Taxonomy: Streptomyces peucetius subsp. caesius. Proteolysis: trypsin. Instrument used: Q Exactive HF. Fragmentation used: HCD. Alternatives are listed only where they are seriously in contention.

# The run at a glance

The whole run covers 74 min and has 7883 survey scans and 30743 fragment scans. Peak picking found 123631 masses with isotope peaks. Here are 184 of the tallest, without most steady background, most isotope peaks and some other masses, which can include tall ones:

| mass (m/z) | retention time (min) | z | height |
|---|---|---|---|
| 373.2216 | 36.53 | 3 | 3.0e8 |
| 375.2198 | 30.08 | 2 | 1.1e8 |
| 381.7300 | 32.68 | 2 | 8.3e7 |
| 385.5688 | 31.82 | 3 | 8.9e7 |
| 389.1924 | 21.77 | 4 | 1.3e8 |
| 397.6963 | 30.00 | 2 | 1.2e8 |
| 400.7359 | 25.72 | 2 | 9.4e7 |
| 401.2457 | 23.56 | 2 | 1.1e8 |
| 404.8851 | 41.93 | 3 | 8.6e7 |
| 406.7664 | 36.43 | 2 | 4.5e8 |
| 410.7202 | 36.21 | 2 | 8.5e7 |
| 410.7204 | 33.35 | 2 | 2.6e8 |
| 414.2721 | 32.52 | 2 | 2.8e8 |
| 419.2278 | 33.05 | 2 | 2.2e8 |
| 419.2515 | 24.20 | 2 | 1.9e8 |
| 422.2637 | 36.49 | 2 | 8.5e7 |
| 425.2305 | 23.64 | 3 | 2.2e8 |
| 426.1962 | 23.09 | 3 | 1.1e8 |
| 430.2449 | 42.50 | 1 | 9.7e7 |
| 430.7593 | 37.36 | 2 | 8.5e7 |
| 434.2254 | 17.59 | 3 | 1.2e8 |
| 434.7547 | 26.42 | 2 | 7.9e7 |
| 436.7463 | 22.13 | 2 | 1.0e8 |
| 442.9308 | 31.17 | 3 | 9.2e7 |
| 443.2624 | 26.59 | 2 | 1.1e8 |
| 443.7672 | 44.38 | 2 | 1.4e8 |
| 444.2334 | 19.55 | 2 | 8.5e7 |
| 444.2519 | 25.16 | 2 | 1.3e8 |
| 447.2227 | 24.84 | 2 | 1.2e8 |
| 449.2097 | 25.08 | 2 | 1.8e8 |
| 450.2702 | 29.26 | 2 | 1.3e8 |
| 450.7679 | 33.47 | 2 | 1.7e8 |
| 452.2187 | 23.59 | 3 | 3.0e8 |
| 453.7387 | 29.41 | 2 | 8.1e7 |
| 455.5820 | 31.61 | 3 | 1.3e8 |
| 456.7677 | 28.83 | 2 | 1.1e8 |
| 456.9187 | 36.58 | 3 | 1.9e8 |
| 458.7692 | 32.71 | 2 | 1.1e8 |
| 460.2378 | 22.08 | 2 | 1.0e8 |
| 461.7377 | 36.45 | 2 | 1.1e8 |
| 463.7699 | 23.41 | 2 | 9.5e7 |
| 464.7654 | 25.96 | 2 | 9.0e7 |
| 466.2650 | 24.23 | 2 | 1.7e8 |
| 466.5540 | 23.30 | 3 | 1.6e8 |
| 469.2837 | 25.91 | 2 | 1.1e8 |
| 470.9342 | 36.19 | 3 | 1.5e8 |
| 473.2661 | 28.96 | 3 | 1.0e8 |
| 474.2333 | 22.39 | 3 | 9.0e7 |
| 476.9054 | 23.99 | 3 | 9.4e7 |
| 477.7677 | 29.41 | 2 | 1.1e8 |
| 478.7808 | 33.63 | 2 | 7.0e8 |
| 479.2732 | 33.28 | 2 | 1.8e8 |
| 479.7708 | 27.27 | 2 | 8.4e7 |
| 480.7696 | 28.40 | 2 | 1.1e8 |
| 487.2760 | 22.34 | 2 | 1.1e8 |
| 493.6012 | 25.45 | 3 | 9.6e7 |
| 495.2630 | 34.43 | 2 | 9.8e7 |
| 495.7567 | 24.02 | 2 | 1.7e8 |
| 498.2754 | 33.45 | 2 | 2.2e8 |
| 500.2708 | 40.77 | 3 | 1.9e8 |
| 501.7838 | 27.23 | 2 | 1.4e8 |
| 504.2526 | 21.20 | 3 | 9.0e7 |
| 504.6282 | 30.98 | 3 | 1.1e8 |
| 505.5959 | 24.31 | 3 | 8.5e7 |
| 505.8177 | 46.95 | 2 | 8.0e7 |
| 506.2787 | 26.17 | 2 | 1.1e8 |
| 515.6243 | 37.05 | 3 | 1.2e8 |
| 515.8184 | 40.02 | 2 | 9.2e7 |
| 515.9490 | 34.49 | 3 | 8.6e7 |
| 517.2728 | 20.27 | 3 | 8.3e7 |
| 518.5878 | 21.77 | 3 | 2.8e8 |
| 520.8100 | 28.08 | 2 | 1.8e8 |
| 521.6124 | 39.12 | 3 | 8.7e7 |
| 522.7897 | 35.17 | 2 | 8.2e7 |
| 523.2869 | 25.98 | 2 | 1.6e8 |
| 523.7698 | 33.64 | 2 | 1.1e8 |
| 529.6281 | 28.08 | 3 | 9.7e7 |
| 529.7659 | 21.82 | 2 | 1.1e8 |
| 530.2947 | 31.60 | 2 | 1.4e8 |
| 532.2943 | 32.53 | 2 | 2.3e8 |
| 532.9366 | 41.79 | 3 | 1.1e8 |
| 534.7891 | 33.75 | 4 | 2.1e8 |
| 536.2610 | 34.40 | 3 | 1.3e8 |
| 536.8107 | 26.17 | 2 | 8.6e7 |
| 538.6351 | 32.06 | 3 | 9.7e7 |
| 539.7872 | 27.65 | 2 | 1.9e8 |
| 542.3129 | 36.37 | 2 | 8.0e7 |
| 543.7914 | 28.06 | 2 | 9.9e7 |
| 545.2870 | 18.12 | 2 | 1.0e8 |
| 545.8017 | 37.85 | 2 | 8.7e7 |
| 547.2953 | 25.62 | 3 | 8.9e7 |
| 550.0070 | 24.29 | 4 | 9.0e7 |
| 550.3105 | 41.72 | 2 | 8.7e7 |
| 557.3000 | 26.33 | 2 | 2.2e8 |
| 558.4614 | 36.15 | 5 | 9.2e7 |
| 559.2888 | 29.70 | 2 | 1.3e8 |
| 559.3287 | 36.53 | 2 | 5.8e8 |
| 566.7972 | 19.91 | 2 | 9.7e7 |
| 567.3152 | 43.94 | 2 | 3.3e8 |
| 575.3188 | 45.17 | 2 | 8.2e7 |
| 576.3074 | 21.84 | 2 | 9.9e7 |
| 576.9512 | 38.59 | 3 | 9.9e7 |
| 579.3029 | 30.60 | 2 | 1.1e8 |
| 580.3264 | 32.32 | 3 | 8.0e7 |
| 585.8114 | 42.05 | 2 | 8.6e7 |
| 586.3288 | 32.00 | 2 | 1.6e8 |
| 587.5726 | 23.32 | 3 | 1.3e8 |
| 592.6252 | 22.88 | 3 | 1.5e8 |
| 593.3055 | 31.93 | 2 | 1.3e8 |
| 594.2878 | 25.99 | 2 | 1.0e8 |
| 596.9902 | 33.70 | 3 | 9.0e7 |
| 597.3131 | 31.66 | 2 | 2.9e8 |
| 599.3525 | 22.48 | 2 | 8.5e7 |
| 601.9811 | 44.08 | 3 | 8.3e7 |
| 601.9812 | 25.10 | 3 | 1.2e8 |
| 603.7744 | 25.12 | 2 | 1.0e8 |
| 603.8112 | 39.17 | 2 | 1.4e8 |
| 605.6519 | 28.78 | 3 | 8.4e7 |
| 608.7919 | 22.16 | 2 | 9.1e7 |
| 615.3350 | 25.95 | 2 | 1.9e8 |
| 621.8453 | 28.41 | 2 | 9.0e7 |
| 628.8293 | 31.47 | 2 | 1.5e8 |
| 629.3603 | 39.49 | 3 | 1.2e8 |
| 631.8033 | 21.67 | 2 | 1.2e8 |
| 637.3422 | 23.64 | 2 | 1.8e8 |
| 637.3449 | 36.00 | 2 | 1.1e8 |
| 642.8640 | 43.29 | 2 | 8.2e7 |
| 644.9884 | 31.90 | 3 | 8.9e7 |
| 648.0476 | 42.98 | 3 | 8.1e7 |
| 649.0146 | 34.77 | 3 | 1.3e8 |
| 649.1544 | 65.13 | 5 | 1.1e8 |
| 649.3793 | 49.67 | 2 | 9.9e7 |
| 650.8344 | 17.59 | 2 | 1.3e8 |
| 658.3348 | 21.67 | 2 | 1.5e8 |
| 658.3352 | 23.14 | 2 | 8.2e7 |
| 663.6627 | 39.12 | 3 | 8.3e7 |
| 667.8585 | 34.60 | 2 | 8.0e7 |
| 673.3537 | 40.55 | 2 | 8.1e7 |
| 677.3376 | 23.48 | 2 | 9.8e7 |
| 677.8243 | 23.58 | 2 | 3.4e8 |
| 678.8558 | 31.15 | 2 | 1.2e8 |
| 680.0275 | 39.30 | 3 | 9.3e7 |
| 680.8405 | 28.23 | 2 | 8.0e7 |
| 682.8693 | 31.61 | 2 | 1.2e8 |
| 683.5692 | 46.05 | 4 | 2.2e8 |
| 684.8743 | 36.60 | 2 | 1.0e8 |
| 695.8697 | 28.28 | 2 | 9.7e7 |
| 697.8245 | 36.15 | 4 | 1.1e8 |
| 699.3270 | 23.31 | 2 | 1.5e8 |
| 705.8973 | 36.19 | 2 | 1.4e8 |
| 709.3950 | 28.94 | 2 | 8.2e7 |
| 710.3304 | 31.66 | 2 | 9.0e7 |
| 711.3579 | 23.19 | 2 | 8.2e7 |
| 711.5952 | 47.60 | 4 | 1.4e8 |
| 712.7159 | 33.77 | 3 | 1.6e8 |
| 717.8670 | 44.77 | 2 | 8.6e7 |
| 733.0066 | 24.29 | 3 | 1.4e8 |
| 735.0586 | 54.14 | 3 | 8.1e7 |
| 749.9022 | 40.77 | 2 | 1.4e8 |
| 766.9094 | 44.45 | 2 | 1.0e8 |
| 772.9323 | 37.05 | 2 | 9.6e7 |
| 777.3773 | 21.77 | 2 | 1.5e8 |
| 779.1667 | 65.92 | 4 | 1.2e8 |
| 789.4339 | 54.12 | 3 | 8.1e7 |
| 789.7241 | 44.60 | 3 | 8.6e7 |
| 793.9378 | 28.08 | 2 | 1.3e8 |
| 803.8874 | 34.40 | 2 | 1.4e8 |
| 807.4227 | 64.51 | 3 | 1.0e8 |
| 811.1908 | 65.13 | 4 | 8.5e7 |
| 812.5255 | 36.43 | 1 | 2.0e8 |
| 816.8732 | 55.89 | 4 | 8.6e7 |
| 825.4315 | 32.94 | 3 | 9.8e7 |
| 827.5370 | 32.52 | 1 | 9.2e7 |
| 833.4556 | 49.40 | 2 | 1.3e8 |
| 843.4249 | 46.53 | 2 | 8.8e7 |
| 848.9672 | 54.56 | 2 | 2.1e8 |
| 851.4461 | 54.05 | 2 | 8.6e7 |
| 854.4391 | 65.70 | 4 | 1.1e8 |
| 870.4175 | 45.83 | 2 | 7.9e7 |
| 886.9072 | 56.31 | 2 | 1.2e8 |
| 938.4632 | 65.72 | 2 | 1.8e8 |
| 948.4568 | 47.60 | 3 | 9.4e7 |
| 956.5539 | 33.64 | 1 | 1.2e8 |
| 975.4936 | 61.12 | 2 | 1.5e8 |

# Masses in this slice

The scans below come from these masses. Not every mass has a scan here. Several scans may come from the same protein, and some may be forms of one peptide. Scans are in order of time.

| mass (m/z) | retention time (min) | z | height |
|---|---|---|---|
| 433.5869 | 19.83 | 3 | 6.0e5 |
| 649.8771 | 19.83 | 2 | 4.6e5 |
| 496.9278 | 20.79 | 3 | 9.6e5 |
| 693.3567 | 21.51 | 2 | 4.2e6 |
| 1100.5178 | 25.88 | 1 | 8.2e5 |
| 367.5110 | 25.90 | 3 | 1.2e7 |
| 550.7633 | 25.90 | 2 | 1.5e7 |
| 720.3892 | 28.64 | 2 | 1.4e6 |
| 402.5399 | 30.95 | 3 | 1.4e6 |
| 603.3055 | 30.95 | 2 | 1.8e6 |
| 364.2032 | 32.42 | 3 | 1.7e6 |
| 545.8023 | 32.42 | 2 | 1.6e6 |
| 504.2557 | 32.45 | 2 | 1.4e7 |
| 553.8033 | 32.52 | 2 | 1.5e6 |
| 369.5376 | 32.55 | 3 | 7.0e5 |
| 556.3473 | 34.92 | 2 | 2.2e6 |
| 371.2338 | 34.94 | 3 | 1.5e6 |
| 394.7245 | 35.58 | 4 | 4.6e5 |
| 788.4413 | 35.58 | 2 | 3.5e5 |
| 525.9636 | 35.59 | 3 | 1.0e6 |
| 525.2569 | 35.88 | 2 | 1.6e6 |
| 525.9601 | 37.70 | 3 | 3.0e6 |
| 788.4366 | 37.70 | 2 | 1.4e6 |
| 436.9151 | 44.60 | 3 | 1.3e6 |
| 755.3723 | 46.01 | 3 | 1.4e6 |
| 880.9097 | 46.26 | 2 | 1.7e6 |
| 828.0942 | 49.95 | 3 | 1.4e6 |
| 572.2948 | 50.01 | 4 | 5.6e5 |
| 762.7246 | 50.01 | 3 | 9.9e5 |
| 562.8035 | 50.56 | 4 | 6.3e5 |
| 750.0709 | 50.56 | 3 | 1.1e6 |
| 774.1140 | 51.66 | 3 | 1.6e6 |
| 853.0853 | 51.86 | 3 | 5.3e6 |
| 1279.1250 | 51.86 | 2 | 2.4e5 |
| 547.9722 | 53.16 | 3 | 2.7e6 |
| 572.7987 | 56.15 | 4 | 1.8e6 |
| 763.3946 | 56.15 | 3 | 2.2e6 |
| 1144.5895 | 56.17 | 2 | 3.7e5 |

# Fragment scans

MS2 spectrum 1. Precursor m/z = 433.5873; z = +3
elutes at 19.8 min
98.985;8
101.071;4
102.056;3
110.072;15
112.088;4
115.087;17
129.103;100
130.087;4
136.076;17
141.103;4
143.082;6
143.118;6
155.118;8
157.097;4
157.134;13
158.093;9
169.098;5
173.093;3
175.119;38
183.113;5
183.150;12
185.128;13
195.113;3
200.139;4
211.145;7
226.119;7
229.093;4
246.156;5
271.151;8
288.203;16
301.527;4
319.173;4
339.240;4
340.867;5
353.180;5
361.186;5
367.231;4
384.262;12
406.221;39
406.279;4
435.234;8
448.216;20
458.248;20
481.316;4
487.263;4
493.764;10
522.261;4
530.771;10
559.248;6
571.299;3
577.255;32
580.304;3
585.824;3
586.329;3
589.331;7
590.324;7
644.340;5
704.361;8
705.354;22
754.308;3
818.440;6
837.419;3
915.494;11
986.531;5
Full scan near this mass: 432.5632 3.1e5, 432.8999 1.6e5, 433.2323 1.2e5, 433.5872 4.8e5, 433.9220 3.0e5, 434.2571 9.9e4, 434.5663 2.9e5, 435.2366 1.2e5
Annotation: 175.119 [y1 +R] | 361.186 [y3 +GE] | 448.216 [y4 +S] | 577.255 [y5 +E] | 705.354 [y6 +K] | 353.180 [y6^2] | 818.440 [y7 +L] | 915.494 [y8 +P] | 458.248 [y8^2] | 986.531 [y9 +A] | 493.764 [y9^2] | 585.824 [y11^2 +AI] | 200.139 [b2 +KA] | 384.262 [b4 +IA] | 481.316 [b5 +P] | 158.093 [y1-NH3] | 559.248 [y5-H2O] | 183.113 [b2-NH3] | 367.231 [b4-NH3] | 339.240 [int PLK] | 102.056 [imm. E] | 112.088 [imm. R-NH3] | 586.329 [y11^2 isotope]
Likeliest peptide: KAIAPLKESGER - secure, 99%

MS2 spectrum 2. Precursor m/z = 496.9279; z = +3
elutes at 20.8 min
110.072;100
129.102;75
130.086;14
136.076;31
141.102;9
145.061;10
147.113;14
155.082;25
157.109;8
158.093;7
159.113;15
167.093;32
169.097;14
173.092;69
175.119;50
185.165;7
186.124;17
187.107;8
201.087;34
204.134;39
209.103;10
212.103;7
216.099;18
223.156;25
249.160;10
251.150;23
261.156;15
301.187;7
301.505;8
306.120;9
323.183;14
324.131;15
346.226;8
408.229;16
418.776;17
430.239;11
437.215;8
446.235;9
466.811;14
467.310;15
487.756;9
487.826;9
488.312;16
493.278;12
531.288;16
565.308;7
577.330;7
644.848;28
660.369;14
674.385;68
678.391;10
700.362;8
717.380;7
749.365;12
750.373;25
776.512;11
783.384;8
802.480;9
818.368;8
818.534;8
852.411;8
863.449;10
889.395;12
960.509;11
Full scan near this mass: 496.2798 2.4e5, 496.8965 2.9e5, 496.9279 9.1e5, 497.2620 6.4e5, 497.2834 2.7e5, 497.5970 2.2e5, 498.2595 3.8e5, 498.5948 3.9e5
Annotation: 147.113 [y1 +K] | 204.134 [y2 +G] | 660.369 [y7] | 960.509 [y9 +DK[Carbamidomethyl]] | 644.848 [y13^2] | 201.087 [b2 +AE] | 129.102 [y1-H2O] | 130.086 [y1-NH3] | 186.124 [y2-H2O] | 187.107 [y2-NH3] | 700.362 [y14-H2O^2] | 173.092 [a2] | 216.099 [int SGA]
Likeliest peptide: AESGAIDK[Carbamidomethyl]ATVNAGK - outside chance, 25%

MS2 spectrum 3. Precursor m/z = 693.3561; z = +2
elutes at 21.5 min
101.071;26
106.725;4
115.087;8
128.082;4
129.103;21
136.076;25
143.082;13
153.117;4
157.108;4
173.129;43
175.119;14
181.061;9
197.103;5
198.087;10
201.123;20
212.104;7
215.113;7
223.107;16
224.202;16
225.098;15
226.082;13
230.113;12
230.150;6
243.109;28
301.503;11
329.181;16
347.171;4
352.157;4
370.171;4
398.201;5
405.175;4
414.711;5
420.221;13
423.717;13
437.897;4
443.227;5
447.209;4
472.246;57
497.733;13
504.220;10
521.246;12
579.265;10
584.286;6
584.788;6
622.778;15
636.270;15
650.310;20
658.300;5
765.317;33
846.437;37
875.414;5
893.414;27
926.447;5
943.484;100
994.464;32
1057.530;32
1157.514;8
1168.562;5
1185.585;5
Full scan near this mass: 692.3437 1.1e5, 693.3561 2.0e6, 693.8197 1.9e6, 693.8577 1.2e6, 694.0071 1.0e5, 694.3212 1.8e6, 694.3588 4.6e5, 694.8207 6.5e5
Annotation: 175.119 [y1 +R] | 420.221 [y4 +GST] | 650.310 [y6 +TE] | 846.437 [y8 +PV] | 423.717 [y8^2] | 943.484 [y9 +P] | 472.246 [y9^2] | 1057.530 [y10 +N] | 1185.585 [y11 +Q] | 201.123 [b2 +TV] | 329.181 [b3 +Q] | 443.227 [b4 +N] | 157.108 [y1-H2O] | 414.711 [y8-H2O^2] | 926.447 [y9-NH3] | 1168.562 [y11-NH3] | 584.286 [y11-H2O^2] | 584.788 [y11-NH3^2] | 173.129 [a2] | 212.104 [int NP] | 215.113 [int QN-CO] | 243.109 [int QN] | 101.071 [imm. Q]
Likeliest peptide: TVQNPPVTEGSTR - secure, 99%

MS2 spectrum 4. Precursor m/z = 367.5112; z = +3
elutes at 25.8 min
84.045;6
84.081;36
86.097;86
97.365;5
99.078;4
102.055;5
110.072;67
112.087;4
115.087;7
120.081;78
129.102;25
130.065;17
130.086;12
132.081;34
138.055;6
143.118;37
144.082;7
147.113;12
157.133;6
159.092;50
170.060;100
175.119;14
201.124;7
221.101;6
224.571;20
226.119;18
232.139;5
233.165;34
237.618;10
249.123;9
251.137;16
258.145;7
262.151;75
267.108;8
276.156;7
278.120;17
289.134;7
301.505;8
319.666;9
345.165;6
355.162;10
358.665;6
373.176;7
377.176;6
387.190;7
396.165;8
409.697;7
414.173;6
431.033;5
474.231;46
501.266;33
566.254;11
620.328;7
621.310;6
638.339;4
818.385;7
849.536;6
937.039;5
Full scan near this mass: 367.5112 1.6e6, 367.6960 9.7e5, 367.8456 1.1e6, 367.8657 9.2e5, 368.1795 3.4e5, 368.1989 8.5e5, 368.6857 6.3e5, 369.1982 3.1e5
Annotation: 147.113 [y1 +K] | 276.156 [y2 +E] | 501.266 [y4 +PQ] | 251.137 [y4^2] | 319.666 [y5^2 +H] | 129.102 [y1-H2O] | 130.086 [y1-NH3] | 258.145 [y2-H2O] | 387.190 [y3-NH3] | 355.162 [int PQE] | 84.045 [imm. E-H2O] | 84.081 [imm. K-NH3] | 102.055 [imm. E] | 110.072 [imm. H] | 120.081 [imm. F] | 159.092 [imm. W]
Likeliest peptide: WFEHPQEK - secure, 98%

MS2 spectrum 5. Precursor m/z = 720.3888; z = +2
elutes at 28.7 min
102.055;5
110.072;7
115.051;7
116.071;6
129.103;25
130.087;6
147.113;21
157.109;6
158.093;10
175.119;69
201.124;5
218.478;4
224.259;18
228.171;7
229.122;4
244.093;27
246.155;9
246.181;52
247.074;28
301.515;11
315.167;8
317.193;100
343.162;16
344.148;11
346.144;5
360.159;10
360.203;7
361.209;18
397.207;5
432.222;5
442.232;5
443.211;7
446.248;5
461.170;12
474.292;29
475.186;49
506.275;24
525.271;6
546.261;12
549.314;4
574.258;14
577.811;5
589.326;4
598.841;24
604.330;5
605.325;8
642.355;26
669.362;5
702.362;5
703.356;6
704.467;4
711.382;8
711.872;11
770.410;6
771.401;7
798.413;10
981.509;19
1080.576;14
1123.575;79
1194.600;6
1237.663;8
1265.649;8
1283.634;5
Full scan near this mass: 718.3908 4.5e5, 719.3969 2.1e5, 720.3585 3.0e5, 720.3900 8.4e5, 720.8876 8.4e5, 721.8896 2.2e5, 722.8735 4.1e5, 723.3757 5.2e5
Annotation: 175.119 [y1 +R] | 246.155 [y2 +A] | 317.193 [y3 +A] | 432.222 [y4 +D] | 642.355 [y6 +PL] | 771.401 [y7 +E] | 549.314 [y10^2 +VAR] | 598.841 [y11^2 +V] | 115.051 [b2 +GG] | 244.093 [b3 +E] | 343.162 [b4 +V] | 442.232 [b5 +V] | 669.362 [b7 +AR] | 798.413 [b8 +E] | 1123.575 [b11 +PLD] | 1194.600 [b12 +A] | 1265.649 [b13 +A] | 157.109 [y1-H2O] | 158.093 [y1-NH3] | 981.509 [y9-NH3] | 1080.576 [y10-NH3] | 315.167 [a4] | 1237.663 [a13] | 711.382 [parent-H2O^2] | 711.872 [parent-NH3^2] | 397.207 [int PLDA] | 102.055 [imm. E]
Likeliest peptide: GGEVVAREPLDAAR - secure, 99%

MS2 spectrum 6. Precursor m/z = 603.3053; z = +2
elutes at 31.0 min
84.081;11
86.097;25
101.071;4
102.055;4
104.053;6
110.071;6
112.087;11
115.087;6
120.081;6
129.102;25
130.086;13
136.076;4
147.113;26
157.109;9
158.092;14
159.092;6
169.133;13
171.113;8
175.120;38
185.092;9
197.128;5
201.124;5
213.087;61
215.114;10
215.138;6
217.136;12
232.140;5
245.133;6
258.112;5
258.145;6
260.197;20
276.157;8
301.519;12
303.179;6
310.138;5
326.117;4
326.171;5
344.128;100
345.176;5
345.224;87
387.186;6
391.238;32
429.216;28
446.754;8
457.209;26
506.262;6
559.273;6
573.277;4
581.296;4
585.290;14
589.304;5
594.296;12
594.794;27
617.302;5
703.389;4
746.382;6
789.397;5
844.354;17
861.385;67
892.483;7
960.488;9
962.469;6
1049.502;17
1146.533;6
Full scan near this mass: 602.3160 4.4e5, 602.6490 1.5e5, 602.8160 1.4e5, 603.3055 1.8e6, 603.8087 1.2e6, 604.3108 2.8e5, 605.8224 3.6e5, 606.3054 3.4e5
Annotation: 175.120 [y1 +R] | 232.140 [y2 +G] | 345.224 [y3 +I] | 962.469 [y9] | 1049.502 [y10 +S] | 861.385 [b8] | 157.109 [y1-H2O] | 158.092 [y1-NH3] | 215.114 [y2-NH3] | 844.354 [b8-NH3] | 594.296 [parent-H2O^2] | 594.794 [parent-NH3^2] | 387.186 [int TDIG] | 86.097 [imm. L/I] | 112.087 [imm. R-NH3] | 159.092 [imm. W]
Likeliest peptide: RSGASWTDIGR - secure, 99%

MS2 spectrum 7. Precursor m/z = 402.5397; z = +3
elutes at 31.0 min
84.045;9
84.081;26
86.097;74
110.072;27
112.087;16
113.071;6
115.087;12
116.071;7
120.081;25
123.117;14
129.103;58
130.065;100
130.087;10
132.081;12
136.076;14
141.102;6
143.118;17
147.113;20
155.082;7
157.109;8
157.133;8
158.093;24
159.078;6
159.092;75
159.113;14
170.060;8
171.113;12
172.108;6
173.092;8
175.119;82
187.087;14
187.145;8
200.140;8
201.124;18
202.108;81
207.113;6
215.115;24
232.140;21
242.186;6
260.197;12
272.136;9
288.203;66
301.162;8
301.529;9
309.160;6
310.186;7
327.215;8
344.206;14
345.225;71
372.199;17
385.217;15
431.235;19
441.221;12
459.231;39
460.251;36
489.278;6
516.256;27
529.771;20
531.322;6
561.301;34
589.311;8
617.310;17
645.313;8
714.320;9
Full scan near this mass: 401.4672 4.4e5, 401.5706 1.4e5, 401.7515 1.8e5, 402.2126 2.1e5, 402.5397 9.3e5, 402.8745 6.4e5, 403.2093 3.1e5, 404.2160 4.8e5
Same neutral mass as scan 6, at another charge and at about the same time. The peaks in common include that scan's y1, y2 and y3.
Annotation: 175.119 [y1 +R] | 232.140 [y2 +G] | 345.225 [y3 +I] | 460.251 [y4 +D] | 561.301 [y5 +T] | 301.162 [b3 +RSG] | 372.199 [b4 +A] | 459.231 [b5 +S] | 645.313 [b6 +W] | 516.256 [b10^2] | 157.109 [y1-H2O] | 158.093 [y1-NH3] | 215.115 [y2-NH3] | 327.215 [y3-H2O] | 441.221 [b5-H2O] | 344.206 [a4] | 431.235 [a5] | 86.097 [imm. L/I] | 112.087 [imm. R-NH3] | 159.092 [imm. W]
Likeliest peptide: RSGASWTDIGR - secure, 99%

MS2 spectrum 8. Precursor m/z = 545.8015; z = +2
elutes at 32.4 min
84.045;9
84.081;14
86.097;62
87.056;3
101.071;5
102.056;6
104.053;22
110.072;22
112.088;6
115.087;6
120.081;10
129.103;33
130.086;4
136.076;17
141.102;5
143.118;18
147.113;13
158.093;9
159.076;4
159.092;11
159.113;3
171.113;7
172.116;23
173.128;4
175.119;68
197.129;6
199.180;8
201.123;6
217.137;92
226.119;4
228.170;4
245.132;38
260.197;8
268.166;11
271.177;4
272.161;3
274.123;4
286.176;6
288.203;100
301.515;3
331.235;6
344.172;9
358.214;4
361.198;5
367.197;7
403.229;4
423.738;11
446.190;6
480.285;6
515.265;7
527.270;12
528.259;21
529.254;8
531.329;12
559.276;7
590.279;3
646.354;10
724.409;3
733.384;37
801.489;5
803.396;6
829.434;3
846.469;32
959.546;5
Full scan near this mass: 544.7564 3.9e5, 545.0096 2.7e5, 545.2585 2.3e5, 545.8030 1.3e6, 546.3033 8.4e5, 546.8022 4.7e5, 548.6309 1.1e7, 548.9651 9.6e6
Annotation: 175.119 [y1 +R] | 288.203 [y2 +I] | 403.229 [y3 +D] | 531.329 [y4 +K] | 646.354 [y5 +D] | 733.384 [y6 +S] | 367.197 [y6^2] | 846.469 [y7 +L] | 423.738 [y7^2] | 959.546 [y8 +L] | 480.285 [y8^2] | 245.132 [b2 +ML] | 358.214 [b3 +L] | 803.396 [b7] | 158.093 [y1-NH3] | 271.177 [y2-NH3] | 829.434 [y7-NH3] | 217.137 [a2] | 173.128 [int LS-CO] | 201.123 [int LS] | 446.190 [int SDKD] | 84.081 [imm. K-NH3] | 86.097 [imm. L/I] | 104.053 [imm. M] | 112.088 [imm. R-NH3]
Likeliest peptide: MLLSDKDIR - secure, 99%

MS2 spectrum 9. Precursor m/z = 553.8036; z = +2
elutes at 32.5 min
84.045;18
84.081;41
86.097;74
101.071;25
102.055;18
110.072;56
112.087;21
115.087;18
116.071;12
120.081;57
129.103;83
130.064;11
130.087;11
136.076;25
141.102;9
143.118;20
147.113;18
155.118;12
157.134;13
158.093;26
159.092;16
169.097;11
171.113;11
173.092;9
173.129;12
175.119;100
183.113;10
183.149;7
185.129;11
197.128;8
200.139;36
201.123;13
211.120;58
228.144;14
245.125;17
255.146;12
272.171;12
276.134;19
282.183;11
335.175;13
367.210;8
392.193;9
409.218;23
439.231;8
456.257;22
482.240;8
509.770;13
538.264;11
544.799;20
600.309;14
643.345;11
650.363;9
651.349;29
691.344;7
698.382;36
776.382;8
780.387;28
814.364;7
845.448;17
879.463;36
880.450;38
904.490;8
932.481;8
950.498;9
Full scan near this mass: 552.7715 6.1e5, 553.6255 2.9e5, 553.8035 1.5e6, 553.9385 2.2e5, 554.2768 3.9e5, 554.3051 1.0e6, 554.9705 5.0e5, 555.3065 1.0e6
Annotation: 175.119 [y1 +R] | 409.218 [y3 +FS] | 538.264 [y4 +E] | 651.349 [y5 +I] | 780.387 [y6 +E] | 879.463 [y7 +V] | 228.144 [b2 +AR] | 456.257 [b4 +VE] | 698.382 [b6 +IE] | 845.448 [b7 +F] | 932.481 [b8 +S] | 158.093 [y1-NH3] | 245.125 [y2-NH3] | 392.193 [y3-NH3] | 509.770 [y8-NH3^2] | 211.120 [b2-NH3] | 439.231 [b4-NH3] | 904.490 [a8] | 544.799 [parent-H2O^2] | 84.045 [imm. E-H2O] | 86.097 [imm. L/I] | 102.055 [imm. E] | 112.087 [imm. R-NH3] | 120.081 [imm. F]
Likeliest peptide: ARVEIEFSR - secure, 99%

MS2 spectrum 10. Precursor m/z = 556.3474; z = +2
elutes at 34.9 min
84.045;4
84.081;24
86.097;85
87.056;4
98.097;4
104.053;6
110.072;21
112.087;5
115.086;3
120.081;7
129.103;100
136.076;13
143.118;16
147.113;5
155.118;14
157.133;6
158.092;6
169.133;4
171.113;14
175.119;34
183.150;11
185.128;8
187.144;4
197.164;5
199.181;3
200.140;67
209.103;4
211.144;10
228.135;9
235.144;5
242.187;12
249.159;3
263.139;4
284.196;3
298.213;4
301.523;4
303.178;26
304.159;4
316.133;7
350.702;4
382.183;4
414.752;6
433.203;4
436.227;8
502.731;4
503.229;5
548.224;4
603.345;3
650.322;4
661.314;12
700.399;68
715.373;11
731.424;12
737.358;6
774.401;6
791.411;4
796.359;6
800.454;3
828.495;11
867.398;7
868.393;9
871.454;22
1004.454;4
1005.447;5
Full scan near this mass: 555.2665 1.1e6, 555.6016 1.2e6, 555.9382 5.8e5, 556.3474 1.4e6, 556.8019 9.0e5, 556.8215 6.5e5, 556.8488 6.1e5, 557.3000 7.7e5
Annotation: 175.119 [y1 +R] | 304.159 [y2 +E] | 603.345 [y5 +LVS] | 700.399 [y6 +P] | 350.702 [y6^2] | 828.495 [y7 +K] | 414.752 [y7^2] | 171.113 [b2 +GL] | 284.196 [b3 +I] | 158.092 [y1-NH3] | 143.118 [a2] | 84.045 [imm. E-H2O] | 84.081 [imm. K-NH3] | 86.097 [imm. L/I] | 112.087 [imm. R-NH3]
Likeliest peptide: GLIKPLVSER - secure, 99%
Probably mixed in: KLPLIDEER, 2+, precursor 556.82. Ions: 242.187 [b2] | 433.203 [y3] | 661.314 [y5] | 774.401 [y6] | 871.454 [y7]

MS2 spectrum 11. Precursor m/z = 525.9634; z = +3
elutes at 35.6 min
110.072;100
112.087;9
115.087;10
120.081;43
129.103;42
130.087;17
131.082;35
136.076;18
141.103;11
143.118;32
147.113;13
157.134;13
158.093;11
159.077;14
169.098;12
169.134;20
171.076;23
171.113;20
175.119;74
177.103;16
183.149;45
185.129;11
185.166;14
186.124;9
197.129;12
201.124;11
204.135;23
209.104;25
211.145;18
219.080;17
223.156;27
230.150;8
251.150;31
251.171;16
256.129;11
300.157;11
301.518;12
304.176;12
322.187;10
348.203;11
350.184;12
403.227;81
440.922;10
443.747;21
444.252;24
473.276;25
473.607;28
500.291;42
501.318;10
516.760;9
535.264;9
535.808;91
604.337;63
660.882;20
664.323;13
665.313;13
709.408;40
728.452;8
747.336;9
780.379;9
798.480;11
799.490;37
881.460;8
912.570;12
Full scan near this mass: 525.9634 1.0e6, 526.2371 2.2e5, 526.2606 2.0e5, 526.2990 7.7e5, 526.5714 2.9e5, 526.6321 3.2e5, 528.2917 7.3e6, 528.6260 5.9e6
Annotation: 175.119 [y1 +R] | 251.171 [y4^2 +AVR] | 443.747 [y9^2] | 500.291 [y10^2 +L] | 535.808 [y11^2 +A] | 604.337 [y12^2 +H] | 660.882 [y13^2 +L] | 440.922 [y13^3] | 709.408 [y14^2 +P] | 473.276 [y14^3] | 159.077 [b2 +SA] | 256.129 [b3 +P] | 158.093 [y1-NH3] | 131.082 [a2] | 322.187 [int LHA] | 348.203 [int PLH] | 110.072 [imm. H] | 112.087 [imm. R-NH3] | 473.607 [y14^3 isotope]
Likeliest peptide: SAPLHALGAAADAVRR - secure, 99%

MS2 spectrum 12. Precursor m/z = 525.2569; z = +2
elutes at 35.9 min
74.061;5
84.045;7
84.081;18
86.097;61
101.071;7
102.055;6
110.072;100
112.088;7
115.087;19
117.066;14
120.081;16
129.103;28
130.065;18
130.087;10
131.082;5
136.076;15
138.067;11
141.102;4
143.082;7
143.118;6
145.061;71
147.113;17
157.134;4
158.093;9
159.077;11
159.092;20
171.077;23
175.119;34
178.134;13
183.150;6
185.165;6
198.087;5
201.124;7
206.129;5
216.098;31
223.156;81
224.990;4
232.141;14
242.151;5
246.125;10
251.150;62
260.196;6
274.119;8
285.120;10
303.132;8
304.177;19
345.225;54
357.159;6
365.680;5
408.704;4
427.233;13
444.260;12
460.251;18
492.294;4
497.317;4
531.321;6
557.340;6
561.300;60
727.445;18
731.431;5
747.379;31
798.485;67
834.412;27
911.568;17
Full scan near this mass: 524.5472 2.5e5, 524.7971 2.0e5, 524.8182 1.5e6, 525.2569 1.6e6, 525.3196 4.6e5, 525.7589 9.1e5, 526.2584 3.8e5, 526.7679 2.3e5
Compared with scan 6, this peptide measures about 156.10 Da lighter. The peaks in common include scan 6's y1, y2 and y3.
Annotation: 175.119 [y1 +R] | 232.141 [y2 +G] | 345.225 [y3 +I] | 460.251 [y4 +D] | 561.300 [y5 +T] | 747.379 [y6 +W] | 834.412 [y7 +S] | 145.061 [b2 +SG] | 216.098 [b3 +A] | 303.132 [b4 +S] | 158.093 [y1-NH3] | 365.680 [y6-NH3^2] | 408.704 [y7-H2O^2] | 198.087 [b3-H2O] | 285.120 [b4-H2O] | 117.066 [a2] | 74.061 [imm. T] | 86.097 [imm. L/I] | 112.088 [imm. R-NH3] | 159.092 [imm. W]
Likeliest peptide: SGASWTDIGR - secure, 99%

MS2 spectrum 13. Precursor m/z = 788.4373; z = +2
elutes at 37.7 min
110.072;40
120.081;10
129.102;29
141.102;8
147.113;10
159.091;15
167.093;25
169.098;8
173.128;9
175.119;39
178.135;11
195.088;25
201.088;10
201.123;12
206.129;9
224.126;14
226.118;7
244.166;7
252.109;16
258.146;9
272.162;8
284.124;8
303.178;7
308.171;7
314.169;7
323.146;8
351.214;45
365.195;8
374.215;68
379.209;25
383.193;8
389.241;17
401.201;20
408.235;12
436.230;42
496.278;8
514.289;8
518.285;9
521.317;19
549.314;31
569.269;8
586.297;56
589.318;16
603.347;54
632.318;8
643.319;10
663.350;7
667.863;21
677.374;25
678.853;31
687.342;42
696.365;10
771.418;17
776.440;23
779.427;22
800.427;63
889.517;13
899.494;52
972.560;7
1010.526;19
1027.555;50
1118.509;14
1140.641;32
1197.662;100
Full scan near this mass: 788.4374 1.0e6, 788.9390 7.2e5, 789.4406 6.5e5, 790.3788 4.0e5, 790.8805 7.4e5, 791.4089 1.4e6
Annotation: 175.119 [y1 +R] | 303.178 [y3 +AG] | 374.215 [y4 +A] | 586.297 [y6 +PD] | 687.342 [y7 +T] | 800.427 [y8 +L] | 899.494 [y9 +V] | 1027.555 [y10 +Q] | 1140.641 [y11 +L] | 1197.662 [y12 +G] | 667.863 [y13^2 +H] | 379.209 [b4] | 436.230 [b5 +G] | 549.314 [b6 +L] | 677.374 [b7 +Q] | 776.440 [b8 +V] | 569.269 [y6-NH3] | 1010.526 [y10-NH3] | 972.560 [b10-H2O] | 351.214 [a4] | 408.235 [a5] | 521.317 [a6] | 779.427 [parent-H2O^2] | 167.093 [int GH-CO] | 195.088 [int GH] | 252.109 [int GHG] | 284.124 [int PDA] | 308.171 [int HGL] | 323.146 [int AGHG] | 365.195 [int GHGL] | 110.072 [imm. H]
Likeliest peptide: LAGHGLQVLTPDAAGR - secure, 99%

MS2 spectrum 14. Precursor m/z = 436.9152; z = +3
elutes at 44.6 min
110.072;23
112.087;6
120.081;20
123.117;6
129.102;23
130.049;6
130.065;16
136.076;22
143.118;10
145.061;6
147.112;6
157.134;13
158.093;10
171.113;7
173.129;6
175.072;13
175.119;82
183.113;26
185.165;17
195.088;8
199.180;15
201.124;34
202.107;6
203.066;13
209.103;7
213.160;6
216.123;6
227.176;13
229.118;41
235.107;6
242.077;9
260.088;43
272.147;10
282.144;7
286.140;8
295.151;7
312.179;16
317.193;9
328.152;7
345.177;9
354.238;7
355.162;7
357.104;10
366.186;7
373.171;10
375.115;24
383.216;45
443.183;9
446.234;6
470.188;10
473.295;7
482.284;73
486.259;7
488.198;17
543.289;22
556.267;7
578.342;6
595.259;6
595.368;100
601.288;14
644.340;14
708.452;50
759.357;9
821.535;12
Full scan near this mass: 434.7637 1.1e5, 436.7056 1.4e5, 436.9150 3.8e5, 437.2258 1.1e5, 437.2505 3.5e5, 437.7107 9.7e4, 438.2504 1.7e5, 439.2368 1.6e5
Annotation: 175.119 [y1 +R] | 312.179 [y2 +H] | 383.216 [y3 +A] | 482.284 [y4 +V] | 595.368 [y5 +L] | 708.452 [y6 +L] | 821.535 [y7 +L] | 229.118 [b2 +ID] | 373.171 [b4 +SG] | 488.198 [b5 +D] | 601.288 [b6 +L] | 158.093 [y1-NH3] | 295.151 [y2-NH3] | 366.186 [y3-NH3] | 578.342 [y5-NH3] | 355.162 [b4-H2O] | 470.188 [b5-H2O] | 201.124 [a2] | 345.177 [a4] | 143.118 [int VA-CO] | 145.061 [int SG] | 171.113 [int VA] | 175.072 [int DS-CO] | 185.165 [int LV-CO] | 199.180 [int LL-CO] | 203.066 [int DS] | 209.103 [int AH] | 213.160 [int LV] | 227.176 [int LL] | 242.077 [int DSG-H2O] | 260.088 [int DSG] | 286.140 [int GDL] | 375.115 [int DSGD] | 110.072 [imm. H] | 112.087 [imm. R-NH3]
Likeliest peptide: IDSGDLLLVAHR - secure, 99%

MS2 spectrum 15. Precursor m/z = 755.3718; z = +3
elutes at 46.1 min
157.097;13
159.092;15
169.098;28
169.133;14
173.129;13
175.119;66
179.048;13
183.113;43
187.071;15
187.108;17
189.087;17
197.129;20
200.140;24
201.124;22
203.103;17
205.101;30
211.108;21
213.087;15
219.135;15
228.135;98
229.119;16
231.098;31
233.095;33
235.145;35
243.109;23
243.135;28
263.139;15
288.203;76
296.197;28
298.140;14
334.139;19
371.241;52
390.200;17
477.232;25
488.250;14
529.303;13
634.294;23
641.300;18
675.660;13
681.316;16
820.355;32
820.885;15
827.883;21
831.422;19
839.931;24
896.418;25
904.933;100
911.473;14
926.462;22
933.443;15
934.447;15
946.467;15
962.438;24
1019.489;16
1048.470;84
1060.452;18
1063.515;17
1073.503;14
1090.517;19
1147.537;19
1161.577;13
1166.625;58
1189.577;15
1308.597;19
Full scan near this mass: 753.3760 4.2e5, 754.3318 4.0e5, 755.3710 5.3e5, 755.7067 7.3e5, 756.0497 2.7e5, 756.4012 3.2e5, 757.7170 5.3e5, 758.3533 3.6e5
Annotation: 390.200 [y4] | 477.232 [y5 +S] | 681.316 [y7 +GF] | 820.885 [y15^2] | 904.933 [y17^2 +PA] | 962.438 [y18^2 +D] | 228.135 [b2 +LN] | 896.418 [y17-NH3^2] | 211.108 [b2-NH3] | 200.140 [a2] | 334.139 [int EGF]
Likeliest peptide: LNIDPAFAERNVNEGFSGGEK - probable, 90%

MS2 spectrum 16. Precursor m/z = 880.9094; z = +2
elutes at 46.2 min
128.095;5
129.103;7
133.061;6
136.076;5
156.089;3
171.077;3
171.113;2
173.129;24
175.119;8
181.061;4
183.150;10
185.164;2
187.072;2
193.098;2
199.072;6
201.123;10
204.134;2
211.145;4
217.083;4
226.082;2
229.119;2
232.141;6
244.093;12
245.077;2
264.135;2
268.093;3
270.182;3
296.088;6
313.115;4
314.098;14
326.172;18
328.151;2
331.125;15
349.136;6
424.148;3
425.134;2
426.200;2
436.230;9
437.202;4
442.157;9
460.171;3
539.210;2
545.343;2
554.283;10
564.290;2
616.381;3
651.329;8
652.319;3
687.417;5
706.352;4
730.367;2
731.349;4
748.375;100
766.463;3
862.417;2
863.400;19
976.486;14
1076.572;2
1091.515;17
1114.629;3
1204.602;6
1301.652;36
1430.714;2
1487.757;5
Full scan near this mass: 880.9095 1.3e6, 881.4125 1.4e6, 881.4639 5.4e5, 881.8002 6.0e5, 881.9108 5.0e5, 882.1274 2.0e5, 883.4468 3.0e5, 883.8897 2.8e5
Annotation: 175.119 [y1 +R] | 232.141 [y2 +G] | 436.230 [y4 +GF] | 564.290 [y5 +Q] | 651.329 [y6 +S] | 748.375 [y7 +P] | 863.400 [y8 +D] | 976.486 [y9 +L] | 1091.515 [y10 +D] | 1204.602 [y11 +L] | 1301.652 [y12 +P] | 217.083 [b2 +ES] | 460.171 [b4 +DQ] | 730.367 [y7-H2O] | 731.349 [y7-NH3] | 706.352 [y13-H2O^2] | 199.072 [b2-H2O] | 314.098 [b3-H2O] | 442.157 [b4-H2O] | 539.210 [b5-H2O] | 183.150 [int PL-CO] | 201.123 [int LD-CO] | 211.145 [int PL] | 229.119 [int LD] | 244.093 [int DQ] | 313.115 [int SDQ-H2O] | 326.172 [int PLD] | 331.125 [int SDQ] | 554.283 [int PLDLD]
Likeliest peptide: ESDQPLDLDPSQGFGR - secure, 99%

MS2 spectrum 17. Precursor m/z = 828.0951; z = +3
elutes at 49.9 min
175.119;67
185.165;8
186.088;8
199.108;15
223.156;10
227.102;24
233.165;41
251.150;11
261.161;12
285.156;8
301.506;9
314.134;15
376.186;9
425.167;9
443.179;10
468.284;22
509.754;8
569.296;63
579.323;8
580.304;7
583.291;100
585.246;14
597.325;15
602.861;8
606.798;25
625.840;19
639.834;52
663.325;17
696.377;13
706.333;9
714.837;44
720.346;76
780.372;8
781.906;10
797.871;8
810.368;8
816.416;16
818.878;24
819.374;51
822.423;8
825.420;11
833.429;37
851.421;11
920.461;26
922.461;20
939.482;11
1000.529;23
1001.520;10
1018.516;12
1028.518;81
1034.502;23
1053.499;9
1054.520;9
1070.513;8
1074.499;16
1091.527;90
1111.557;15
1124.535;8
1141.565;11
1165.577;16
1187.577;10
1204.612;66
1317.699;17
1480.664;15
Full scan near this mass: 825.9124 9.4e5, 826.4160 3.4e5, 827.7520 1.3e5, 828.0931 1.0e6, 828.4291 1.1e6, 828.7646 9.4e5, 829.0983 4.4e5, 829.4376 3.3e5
Annotation: 175.119 [y1 +R] | 663.325 [y6] | 720.346 [y7 +G] | 833.429 [y8 +L] | 920.461 [y9 +S] | 1034.502 [y10 +N] | 1091.527 [y11 +G] | 1204.612 [y12 +L] | 1317.699 [y13 +L] | 1111.557 [y22^2] | 261.161 [b2 +FL] | 376.186 [b3 +D] | 1028.518 [b10] | 1165.577 [b11 +H] | 583.291 [b11^2] | 639.834 [b12^2 +L] | 696.377 [b13^2 +L] | 781.906 [b15^2 +GN] | 825.420 [b16^2 +S] | 1074.499 [y11-NH3] | 1187.577 [y12-NH3] | 233.165 [a2] | 1000.529 [a10] | 822.423 [parent-NH3^3] | 186.088 [int GGA] | 223.156 [int HL-CO] | 251.150 [int HL] | 285.156 [int LGN]
Likeliest peptide: FLDAGDRGPVHLLGNSLGGAVC[Carbamidomethyl]TR - secure, 99%

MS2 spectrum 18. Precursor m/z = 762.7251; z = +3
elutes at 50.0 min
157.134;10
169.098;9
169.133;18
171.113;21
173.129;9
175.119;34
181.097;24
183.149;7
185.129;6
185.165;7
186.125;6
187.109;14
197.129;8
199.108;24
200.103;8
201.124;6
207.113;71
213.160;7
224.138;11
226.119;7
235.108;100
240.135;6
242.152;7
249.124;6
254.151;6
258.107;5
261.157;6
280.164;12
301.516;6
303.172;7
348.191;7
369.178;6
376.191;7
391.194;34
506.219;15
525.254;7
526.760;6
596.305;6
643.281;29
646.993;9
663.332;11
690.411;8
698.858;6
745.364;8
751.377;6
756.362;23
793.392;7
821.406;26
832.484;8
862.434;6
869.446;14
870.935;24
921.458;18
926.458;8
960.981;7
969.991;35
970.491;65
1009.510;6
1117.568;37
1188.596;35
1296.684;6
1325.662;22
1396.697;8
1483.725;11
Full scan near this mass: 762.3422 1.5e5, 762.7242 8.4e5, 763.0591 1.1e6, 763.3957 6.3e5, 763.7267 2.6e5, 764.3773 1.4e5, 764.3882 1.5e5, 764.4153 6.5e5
Annotation: 175.119 [y1 +R] | 391.194 [y3 +SE] | 506.219 [y4 +D] | 643.281 [y5 +H] | 756.362 [y6 +L] | 869.446 [y7 +L] | 970.491 [y8 +T] | 1117.568 [y9 +F] | 1188.596 [y10 +A] | 1325.662 [y11 +H] | 663.332 [y11^2] | 1396.697 [y12 +A] | 698.858 [y12^2] | 1483.725 [y13 +S] | 821.406 [y15^2 +GT] | 870.935 [y16^2 +V] | 921.458 [y17^2 +T] | 969.991 [y18^2 +P] | 646.993 [y18^3] | 235.108 [b2 +YA] | 348.191 [b3 +I] | 862.434 [y16-NH3^2] | 960.981 [y18-H2O^2] | 207.113 [a2] | 157.134 [int AI-CO] | 171.113 [int PT-CO] | 173.129 [int TV-CO] | 181.097 [int PT-H2O] | 185.129 [int AI] | 199.108 [int PT] | 201.124 [int TV] | 249.124 [int FT]
Likeliest peptide: YAIPTVGTSAHAFTLLHDSER - secure, 99%

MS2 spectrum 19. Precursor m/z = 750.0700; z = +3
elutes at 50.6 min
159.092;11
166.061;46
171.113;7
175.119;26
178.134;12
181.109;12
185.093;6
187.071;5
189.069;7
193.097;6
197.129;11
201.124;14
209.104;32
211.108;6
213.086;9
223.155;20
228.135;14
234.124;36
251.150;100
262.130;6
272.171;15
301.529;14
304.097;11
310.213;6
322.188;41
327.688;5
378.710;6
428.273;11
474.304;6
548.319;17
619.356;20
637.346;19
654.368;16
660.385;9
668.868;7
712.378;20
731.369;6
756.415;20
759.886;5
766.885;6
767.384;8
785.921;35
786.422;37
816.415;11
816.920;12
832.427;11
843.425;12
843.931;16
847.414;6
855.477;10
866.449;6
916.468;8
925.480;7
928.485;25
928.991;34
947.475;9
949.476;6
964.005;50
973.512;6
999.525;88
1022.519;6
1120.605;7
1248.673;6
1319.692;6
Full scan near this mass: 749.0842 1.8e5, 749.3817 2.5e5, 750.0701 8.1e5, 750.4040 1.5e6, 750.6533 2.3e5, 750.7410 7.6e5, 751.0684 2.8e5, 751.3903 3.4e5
Annotation: 175.119 [y1 +R] | 272.171 [y2 +P] | 428.273 [y3 +R] | 654.368 [y5 +PE] | 327.688 [y5^2] | 668.868 [y13^2] | 785.921 [y15^2 +SF] | 928.485 [y18^2 +GLD] | 964.005 [y19^2 +A] | 999.525 [y20^2 +A] | 251.150 [b2 +IH] | 322.188 [b3 +A] | 637.346 [y5-NH3] | 1120.605 [y10-NH3] | 1248.673 [y12-NH3] | 223.155 [a2] | 171.113 [int GL] | 181.109 [int HA-CO] | 209.104 [int HA] | 786.422 [y15^2 isotope] | 928.991 [y18^2 isotope]
Likeliest peptide: IHAAGLDSFAGAGAELLPERPR - probable, 90%

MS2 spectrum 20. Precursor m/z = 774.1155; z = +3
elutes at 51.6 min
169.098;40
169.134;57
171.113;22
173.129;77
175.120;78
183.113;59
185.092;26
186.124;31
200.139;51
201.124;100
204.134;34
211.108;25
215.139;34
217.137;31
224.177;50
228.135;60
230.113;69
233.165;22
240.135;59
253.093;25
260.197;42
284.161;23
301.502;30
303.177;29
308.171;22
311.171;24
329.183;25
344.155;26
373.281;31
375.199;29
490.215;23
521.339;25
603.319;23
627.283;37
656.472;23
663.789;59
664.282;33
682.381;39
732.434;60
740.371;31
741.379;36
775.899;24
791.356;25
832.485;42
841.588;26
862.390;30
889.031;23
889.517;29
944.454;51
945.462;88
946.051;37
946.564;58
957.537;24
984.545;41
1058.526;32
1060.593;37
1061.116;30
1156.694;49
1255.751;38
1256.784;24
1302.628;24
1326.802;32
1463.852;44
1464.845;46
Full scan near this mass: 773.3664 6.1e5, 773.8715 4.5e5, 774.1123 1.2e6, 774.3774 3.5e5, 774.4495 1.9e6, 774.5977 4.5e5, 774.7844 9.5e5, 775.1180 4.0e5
Annotation: -
Likeliest peptide: unknown

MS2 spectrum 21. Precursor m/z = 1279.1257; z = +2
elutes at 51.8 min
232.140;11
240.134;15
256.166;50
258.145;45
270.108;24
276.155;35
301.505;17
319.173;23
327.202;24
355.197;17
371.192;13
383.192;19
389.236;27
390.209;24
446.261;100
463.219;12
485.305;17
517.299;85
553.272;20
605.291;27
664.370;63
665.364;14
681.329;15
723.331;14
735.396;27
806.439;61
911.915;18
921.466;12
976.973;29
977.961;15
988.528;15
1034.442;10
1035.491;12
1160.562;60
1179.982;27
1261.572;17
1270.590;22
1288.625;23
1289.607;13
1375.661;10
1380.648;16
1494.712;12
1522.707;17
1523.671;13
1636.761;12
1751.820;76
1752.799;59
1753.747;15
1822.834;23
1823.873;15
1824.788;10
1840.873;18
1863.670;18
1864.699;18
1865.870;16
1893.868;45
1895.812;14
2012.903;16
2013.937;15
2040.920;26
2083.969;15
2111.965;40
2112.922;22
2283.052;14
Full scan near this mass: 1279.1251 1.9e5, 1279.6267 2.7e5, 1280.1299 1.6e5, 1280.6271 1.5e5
Annotation: 276.155 [y2 +EK] | 389.236 [y3 +L] | 446.261 [y4 +G] | 517.299 [y5 +A] | 664.370 [y6 +F] | 735.396 [y7 +A] | 806.439 [y8 +A] | 921.466 [y9 +D] | 1035.491 [y10 +N] | 976.973 [y19^2] | 256.166 [b3 +AAI] | 327.202 [b4 +A] | 605.291 [b6 +YD] | 988.528 [b10] | 1160.562 [b12 +GD] | 1288.625 [b13 +Q] | 1375.661 [b14 +S] | 1522.707 [b15 +F] | 1636.761 [b16 +N] | 1751.820 [b17 +D] | 1822.834 [b18 +A] | 911.915 [b18^2] | 1893.868 [b19 +A] | 2040.920 [b20 +F] | 2111.965 [b21 +A] | 258.145 [y2-H2O] | 1380.648 [y13-NH3] | 1494.712 [y14-H2O] | 1865.870 [a19] | 2083.969 [a21] | 1270.590 [parent-NH3^2] | 371.192 [int AGLE] | 463.219 [int IAYD]
Likeliest peptide: AAIAYDIGGRGDQSFNDAAFAGLEK - secure, 99%

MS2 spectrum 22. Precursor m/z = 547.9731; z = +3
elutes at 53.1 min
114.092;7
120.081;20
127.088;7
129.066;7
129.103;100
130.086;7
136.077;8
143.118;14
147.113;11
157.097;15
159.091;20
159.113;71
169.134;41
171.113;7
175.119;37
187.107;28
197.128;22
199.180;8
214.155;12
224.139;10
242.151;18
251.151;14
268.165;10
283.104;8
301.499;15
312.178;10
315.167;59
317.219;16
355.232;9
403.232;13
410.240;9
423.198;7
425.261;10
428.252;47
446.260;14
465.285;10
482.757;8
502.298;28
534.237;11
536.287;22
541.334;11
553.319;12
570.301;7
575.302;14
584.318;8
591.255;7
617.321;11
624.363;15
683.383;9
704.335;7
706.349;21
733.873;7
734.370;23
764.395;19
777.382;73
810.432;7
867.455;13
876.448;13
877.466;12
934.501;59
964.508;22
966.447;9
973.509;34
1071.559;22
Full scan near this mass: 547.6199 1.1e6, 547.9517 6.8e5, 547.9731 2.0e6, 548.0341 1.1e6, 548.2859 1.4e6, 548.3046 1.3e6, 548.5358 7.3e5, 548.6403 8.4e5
Annotation: -
Likeliest peptide: no confident match
Some peaks fit a peptide that may have been co-isolated: LGYLHVPDMQAPGWAQIHR, 4+, precursor 548.04. Ions: 171.113 [b2] | 175.119 [y1] | 312.178 [y2] | 425.261 [y3] | 553.319 [y4] | 584.318 [b5] | 683.383 [b6] | 810.432 [y6] | 867.455 [y7] | 964.508 [y8]

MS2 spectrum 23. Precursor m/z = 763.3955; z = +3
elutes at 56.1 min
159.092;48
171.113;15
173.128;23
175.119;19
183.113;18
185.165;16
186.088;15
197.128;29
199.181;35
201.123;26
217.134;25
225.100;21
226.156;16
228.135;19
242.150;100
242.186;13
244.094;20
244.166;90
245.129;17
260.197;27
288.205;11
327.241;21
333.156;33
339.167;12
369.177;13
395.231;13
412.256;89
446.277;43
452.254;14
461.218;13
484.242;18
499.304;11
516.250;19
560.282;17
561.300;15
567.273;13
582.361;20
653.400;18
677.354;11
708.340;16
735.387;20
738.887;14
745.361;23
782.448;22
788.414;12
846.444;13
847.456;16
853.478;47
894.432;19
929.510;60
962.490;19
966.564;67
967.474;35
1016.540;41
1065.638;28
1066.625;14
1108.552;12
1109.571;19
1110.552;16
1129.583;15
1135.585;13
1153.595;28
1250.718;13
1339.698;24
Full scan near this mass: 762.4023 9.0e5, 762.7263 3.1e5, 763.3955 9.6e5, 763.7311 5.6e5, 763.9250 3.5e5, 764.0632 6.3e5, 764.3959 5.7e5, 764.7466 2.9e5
Annotation: 260.197 [y2 +LK] | 446.277 [y3 +W] | 561.300 [y4 +D] | 929.510 [y8] | 1016.540 [y9 +S] | 1153.595 [y10 +H] | 1339.698 [y12 +SV] | 738.887 [y13^2 +H] | 788.414 [y14^2 +V] | 967.474 [y17^2 +NED] | 242.150 [b3 +AGL] | 1135.585 [b11] | 242.186 [y2-H2O] | 452.254 [b5-NH3] | 484.242 [int PSLAD] | 159.092 [imm. W]
Likeliest peptide: AGLLNEDVHSVHSPSLADWLK - secure, 99%

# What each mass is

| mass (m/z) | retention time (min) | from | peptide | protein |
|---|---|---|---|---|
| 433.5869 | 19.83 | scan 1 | KAIAPLKESGER | mqnC |
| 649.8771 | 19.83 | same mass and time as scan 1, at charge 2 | KAIAPLKESGER | mqnC |
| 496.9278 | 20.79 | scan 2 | AESGAIDK[Carbamidomethyl]ATVNAGK (only a guess) | - |
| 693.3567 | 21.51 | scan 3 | TVQNPPVTEGSTR | - |
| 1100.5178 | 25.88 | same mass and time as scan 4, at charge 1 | WFEHPQEK | - |
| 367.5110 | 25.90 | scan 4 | WFEHPQEK | - |
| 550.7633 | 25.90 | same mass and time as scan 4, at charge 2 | WFEHPQEK | - |
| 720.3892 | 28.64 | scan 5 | GGEVVAREPLDAAR | Nicotinate phosphoribosyltransferase (A0ABY6I676) |
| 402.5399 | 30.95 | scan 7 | RSGASWTDIGR | ATP-dependent Clp protease ATP-binding subunit (A0ABY6IF90) |
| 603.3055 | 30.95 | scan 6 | RSGASWTDIGR | ATP-dependent Clp protease ATP-binding subunit (A0ABY6IF90) |
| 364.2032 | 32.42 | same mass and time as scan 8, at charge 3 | MLLSDKDIR | dcd |
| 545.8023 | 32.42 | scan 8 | MLLSDKDIR | dcd |
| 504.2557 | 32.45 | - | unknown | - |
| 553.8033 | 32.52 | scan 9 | ARVEIEFSR | - |
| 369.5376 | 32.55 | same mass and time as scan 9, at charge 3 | ARVEIEFSR | - |
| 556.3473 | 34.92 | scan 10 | GLIKPLVSER | - |
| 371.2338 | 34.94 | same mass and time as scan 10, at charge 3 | GLIKPLVSER | - |
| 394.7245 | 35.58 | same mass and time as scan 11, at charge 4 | SAPLHALGAAADAVRR | mqnC |
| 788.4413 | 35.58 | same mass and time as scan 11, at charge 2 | SAPLHALGAAADAVRR | mqnC |
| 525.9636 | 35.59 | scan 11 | SAPLHALGAAADAVRR | mqnC |
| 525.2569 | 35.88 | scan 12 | SGASWTDIGR | ATP-dependent Clp protease ATP-binding subunit (A0ABY6IF90) |
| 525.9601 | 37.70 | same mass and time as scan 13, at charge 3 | LAGHGLQVLTPDAAGR | - |
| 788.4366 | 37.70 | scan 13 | LAGHGLQVLTPDAAGR | - |
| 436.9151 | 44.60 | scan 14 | IDSGDLLLVAHR | Nicotinate phosphoribosyltransferase (A0ABY6I676) |
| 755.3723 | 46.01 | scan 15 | LNIDPAFAERNVNEGFSGGEK | - |
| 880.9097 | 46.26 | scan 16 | ESDQPLDLDPSQGFGR | ATP-dependent Clp protease ATP-binding subunit (A0ABY6IF90) |
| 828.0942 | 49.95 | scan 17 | FLDAGDRGPVHLLGNSLGGAVC[Carbamidomethyl]TR | - |
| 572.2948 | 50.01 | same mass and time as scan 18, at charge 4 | YAIPTVGTSAHAFTLLHDSER | Nicotinate phosphoribosyltransferase (A0ABY6I676) |
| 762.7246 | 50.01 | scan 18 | YAIPTVGTSAHAFTLLHDSER | Nicotinate phosphoribosyltransferase (A0ABY6I676) |
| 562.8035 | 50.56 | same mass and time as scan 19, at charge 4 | IHAAGLDSFAGAGAELLPERPR | mqnC |
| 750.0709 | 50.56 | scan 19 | IHAAGLDSFAGAGAELLPERPR | mqnC |
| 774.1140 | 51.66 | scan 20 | unknown | - |
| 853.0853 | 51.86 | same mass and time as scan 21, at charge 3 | AAIAYDIGGRGDQSFNDAAFAGLEK | - |
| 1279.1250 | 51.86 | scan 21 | AAIAYDIGGRGDQSFNDAAFAGLEK | - |
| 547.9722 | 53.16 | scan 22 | unknown | - |
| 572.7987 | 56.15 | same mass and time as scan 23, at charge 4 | AGLLNEDVHSVHSPSLADWLK | - |
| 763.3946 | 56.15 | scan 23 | AGLLNEDVHSVHSPSLADWLK | - |
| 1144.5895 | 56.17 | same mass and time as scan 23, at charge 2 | AGLLNEDVHSVHSPSLADWLK | - |

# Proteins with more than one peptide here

- Scans 1, 11 and 19: 3 peptides of Cyclic dehypoxanthine futalosine synthase (mqnC, A0ABY6I9P9). These scans cover residues 31-46 and 169-202 of its 399 residues.
- Scans 5, 14 and 18: 3 peptides of Nicotinate phosphoribosyltransferase (OGH68_13230, A0ABY6I676). These scans cover residues 199-219, 262-273 and 400-413 of its 442 residues.
- Scans 6, 7, 12 and 16: 3 peptides of ATP-dependent Clp protease ATP-binding subunit (OGH68_25595, A0ABY6IF90). These scans cover residues 58-68 and 85-100 of its 245 residues.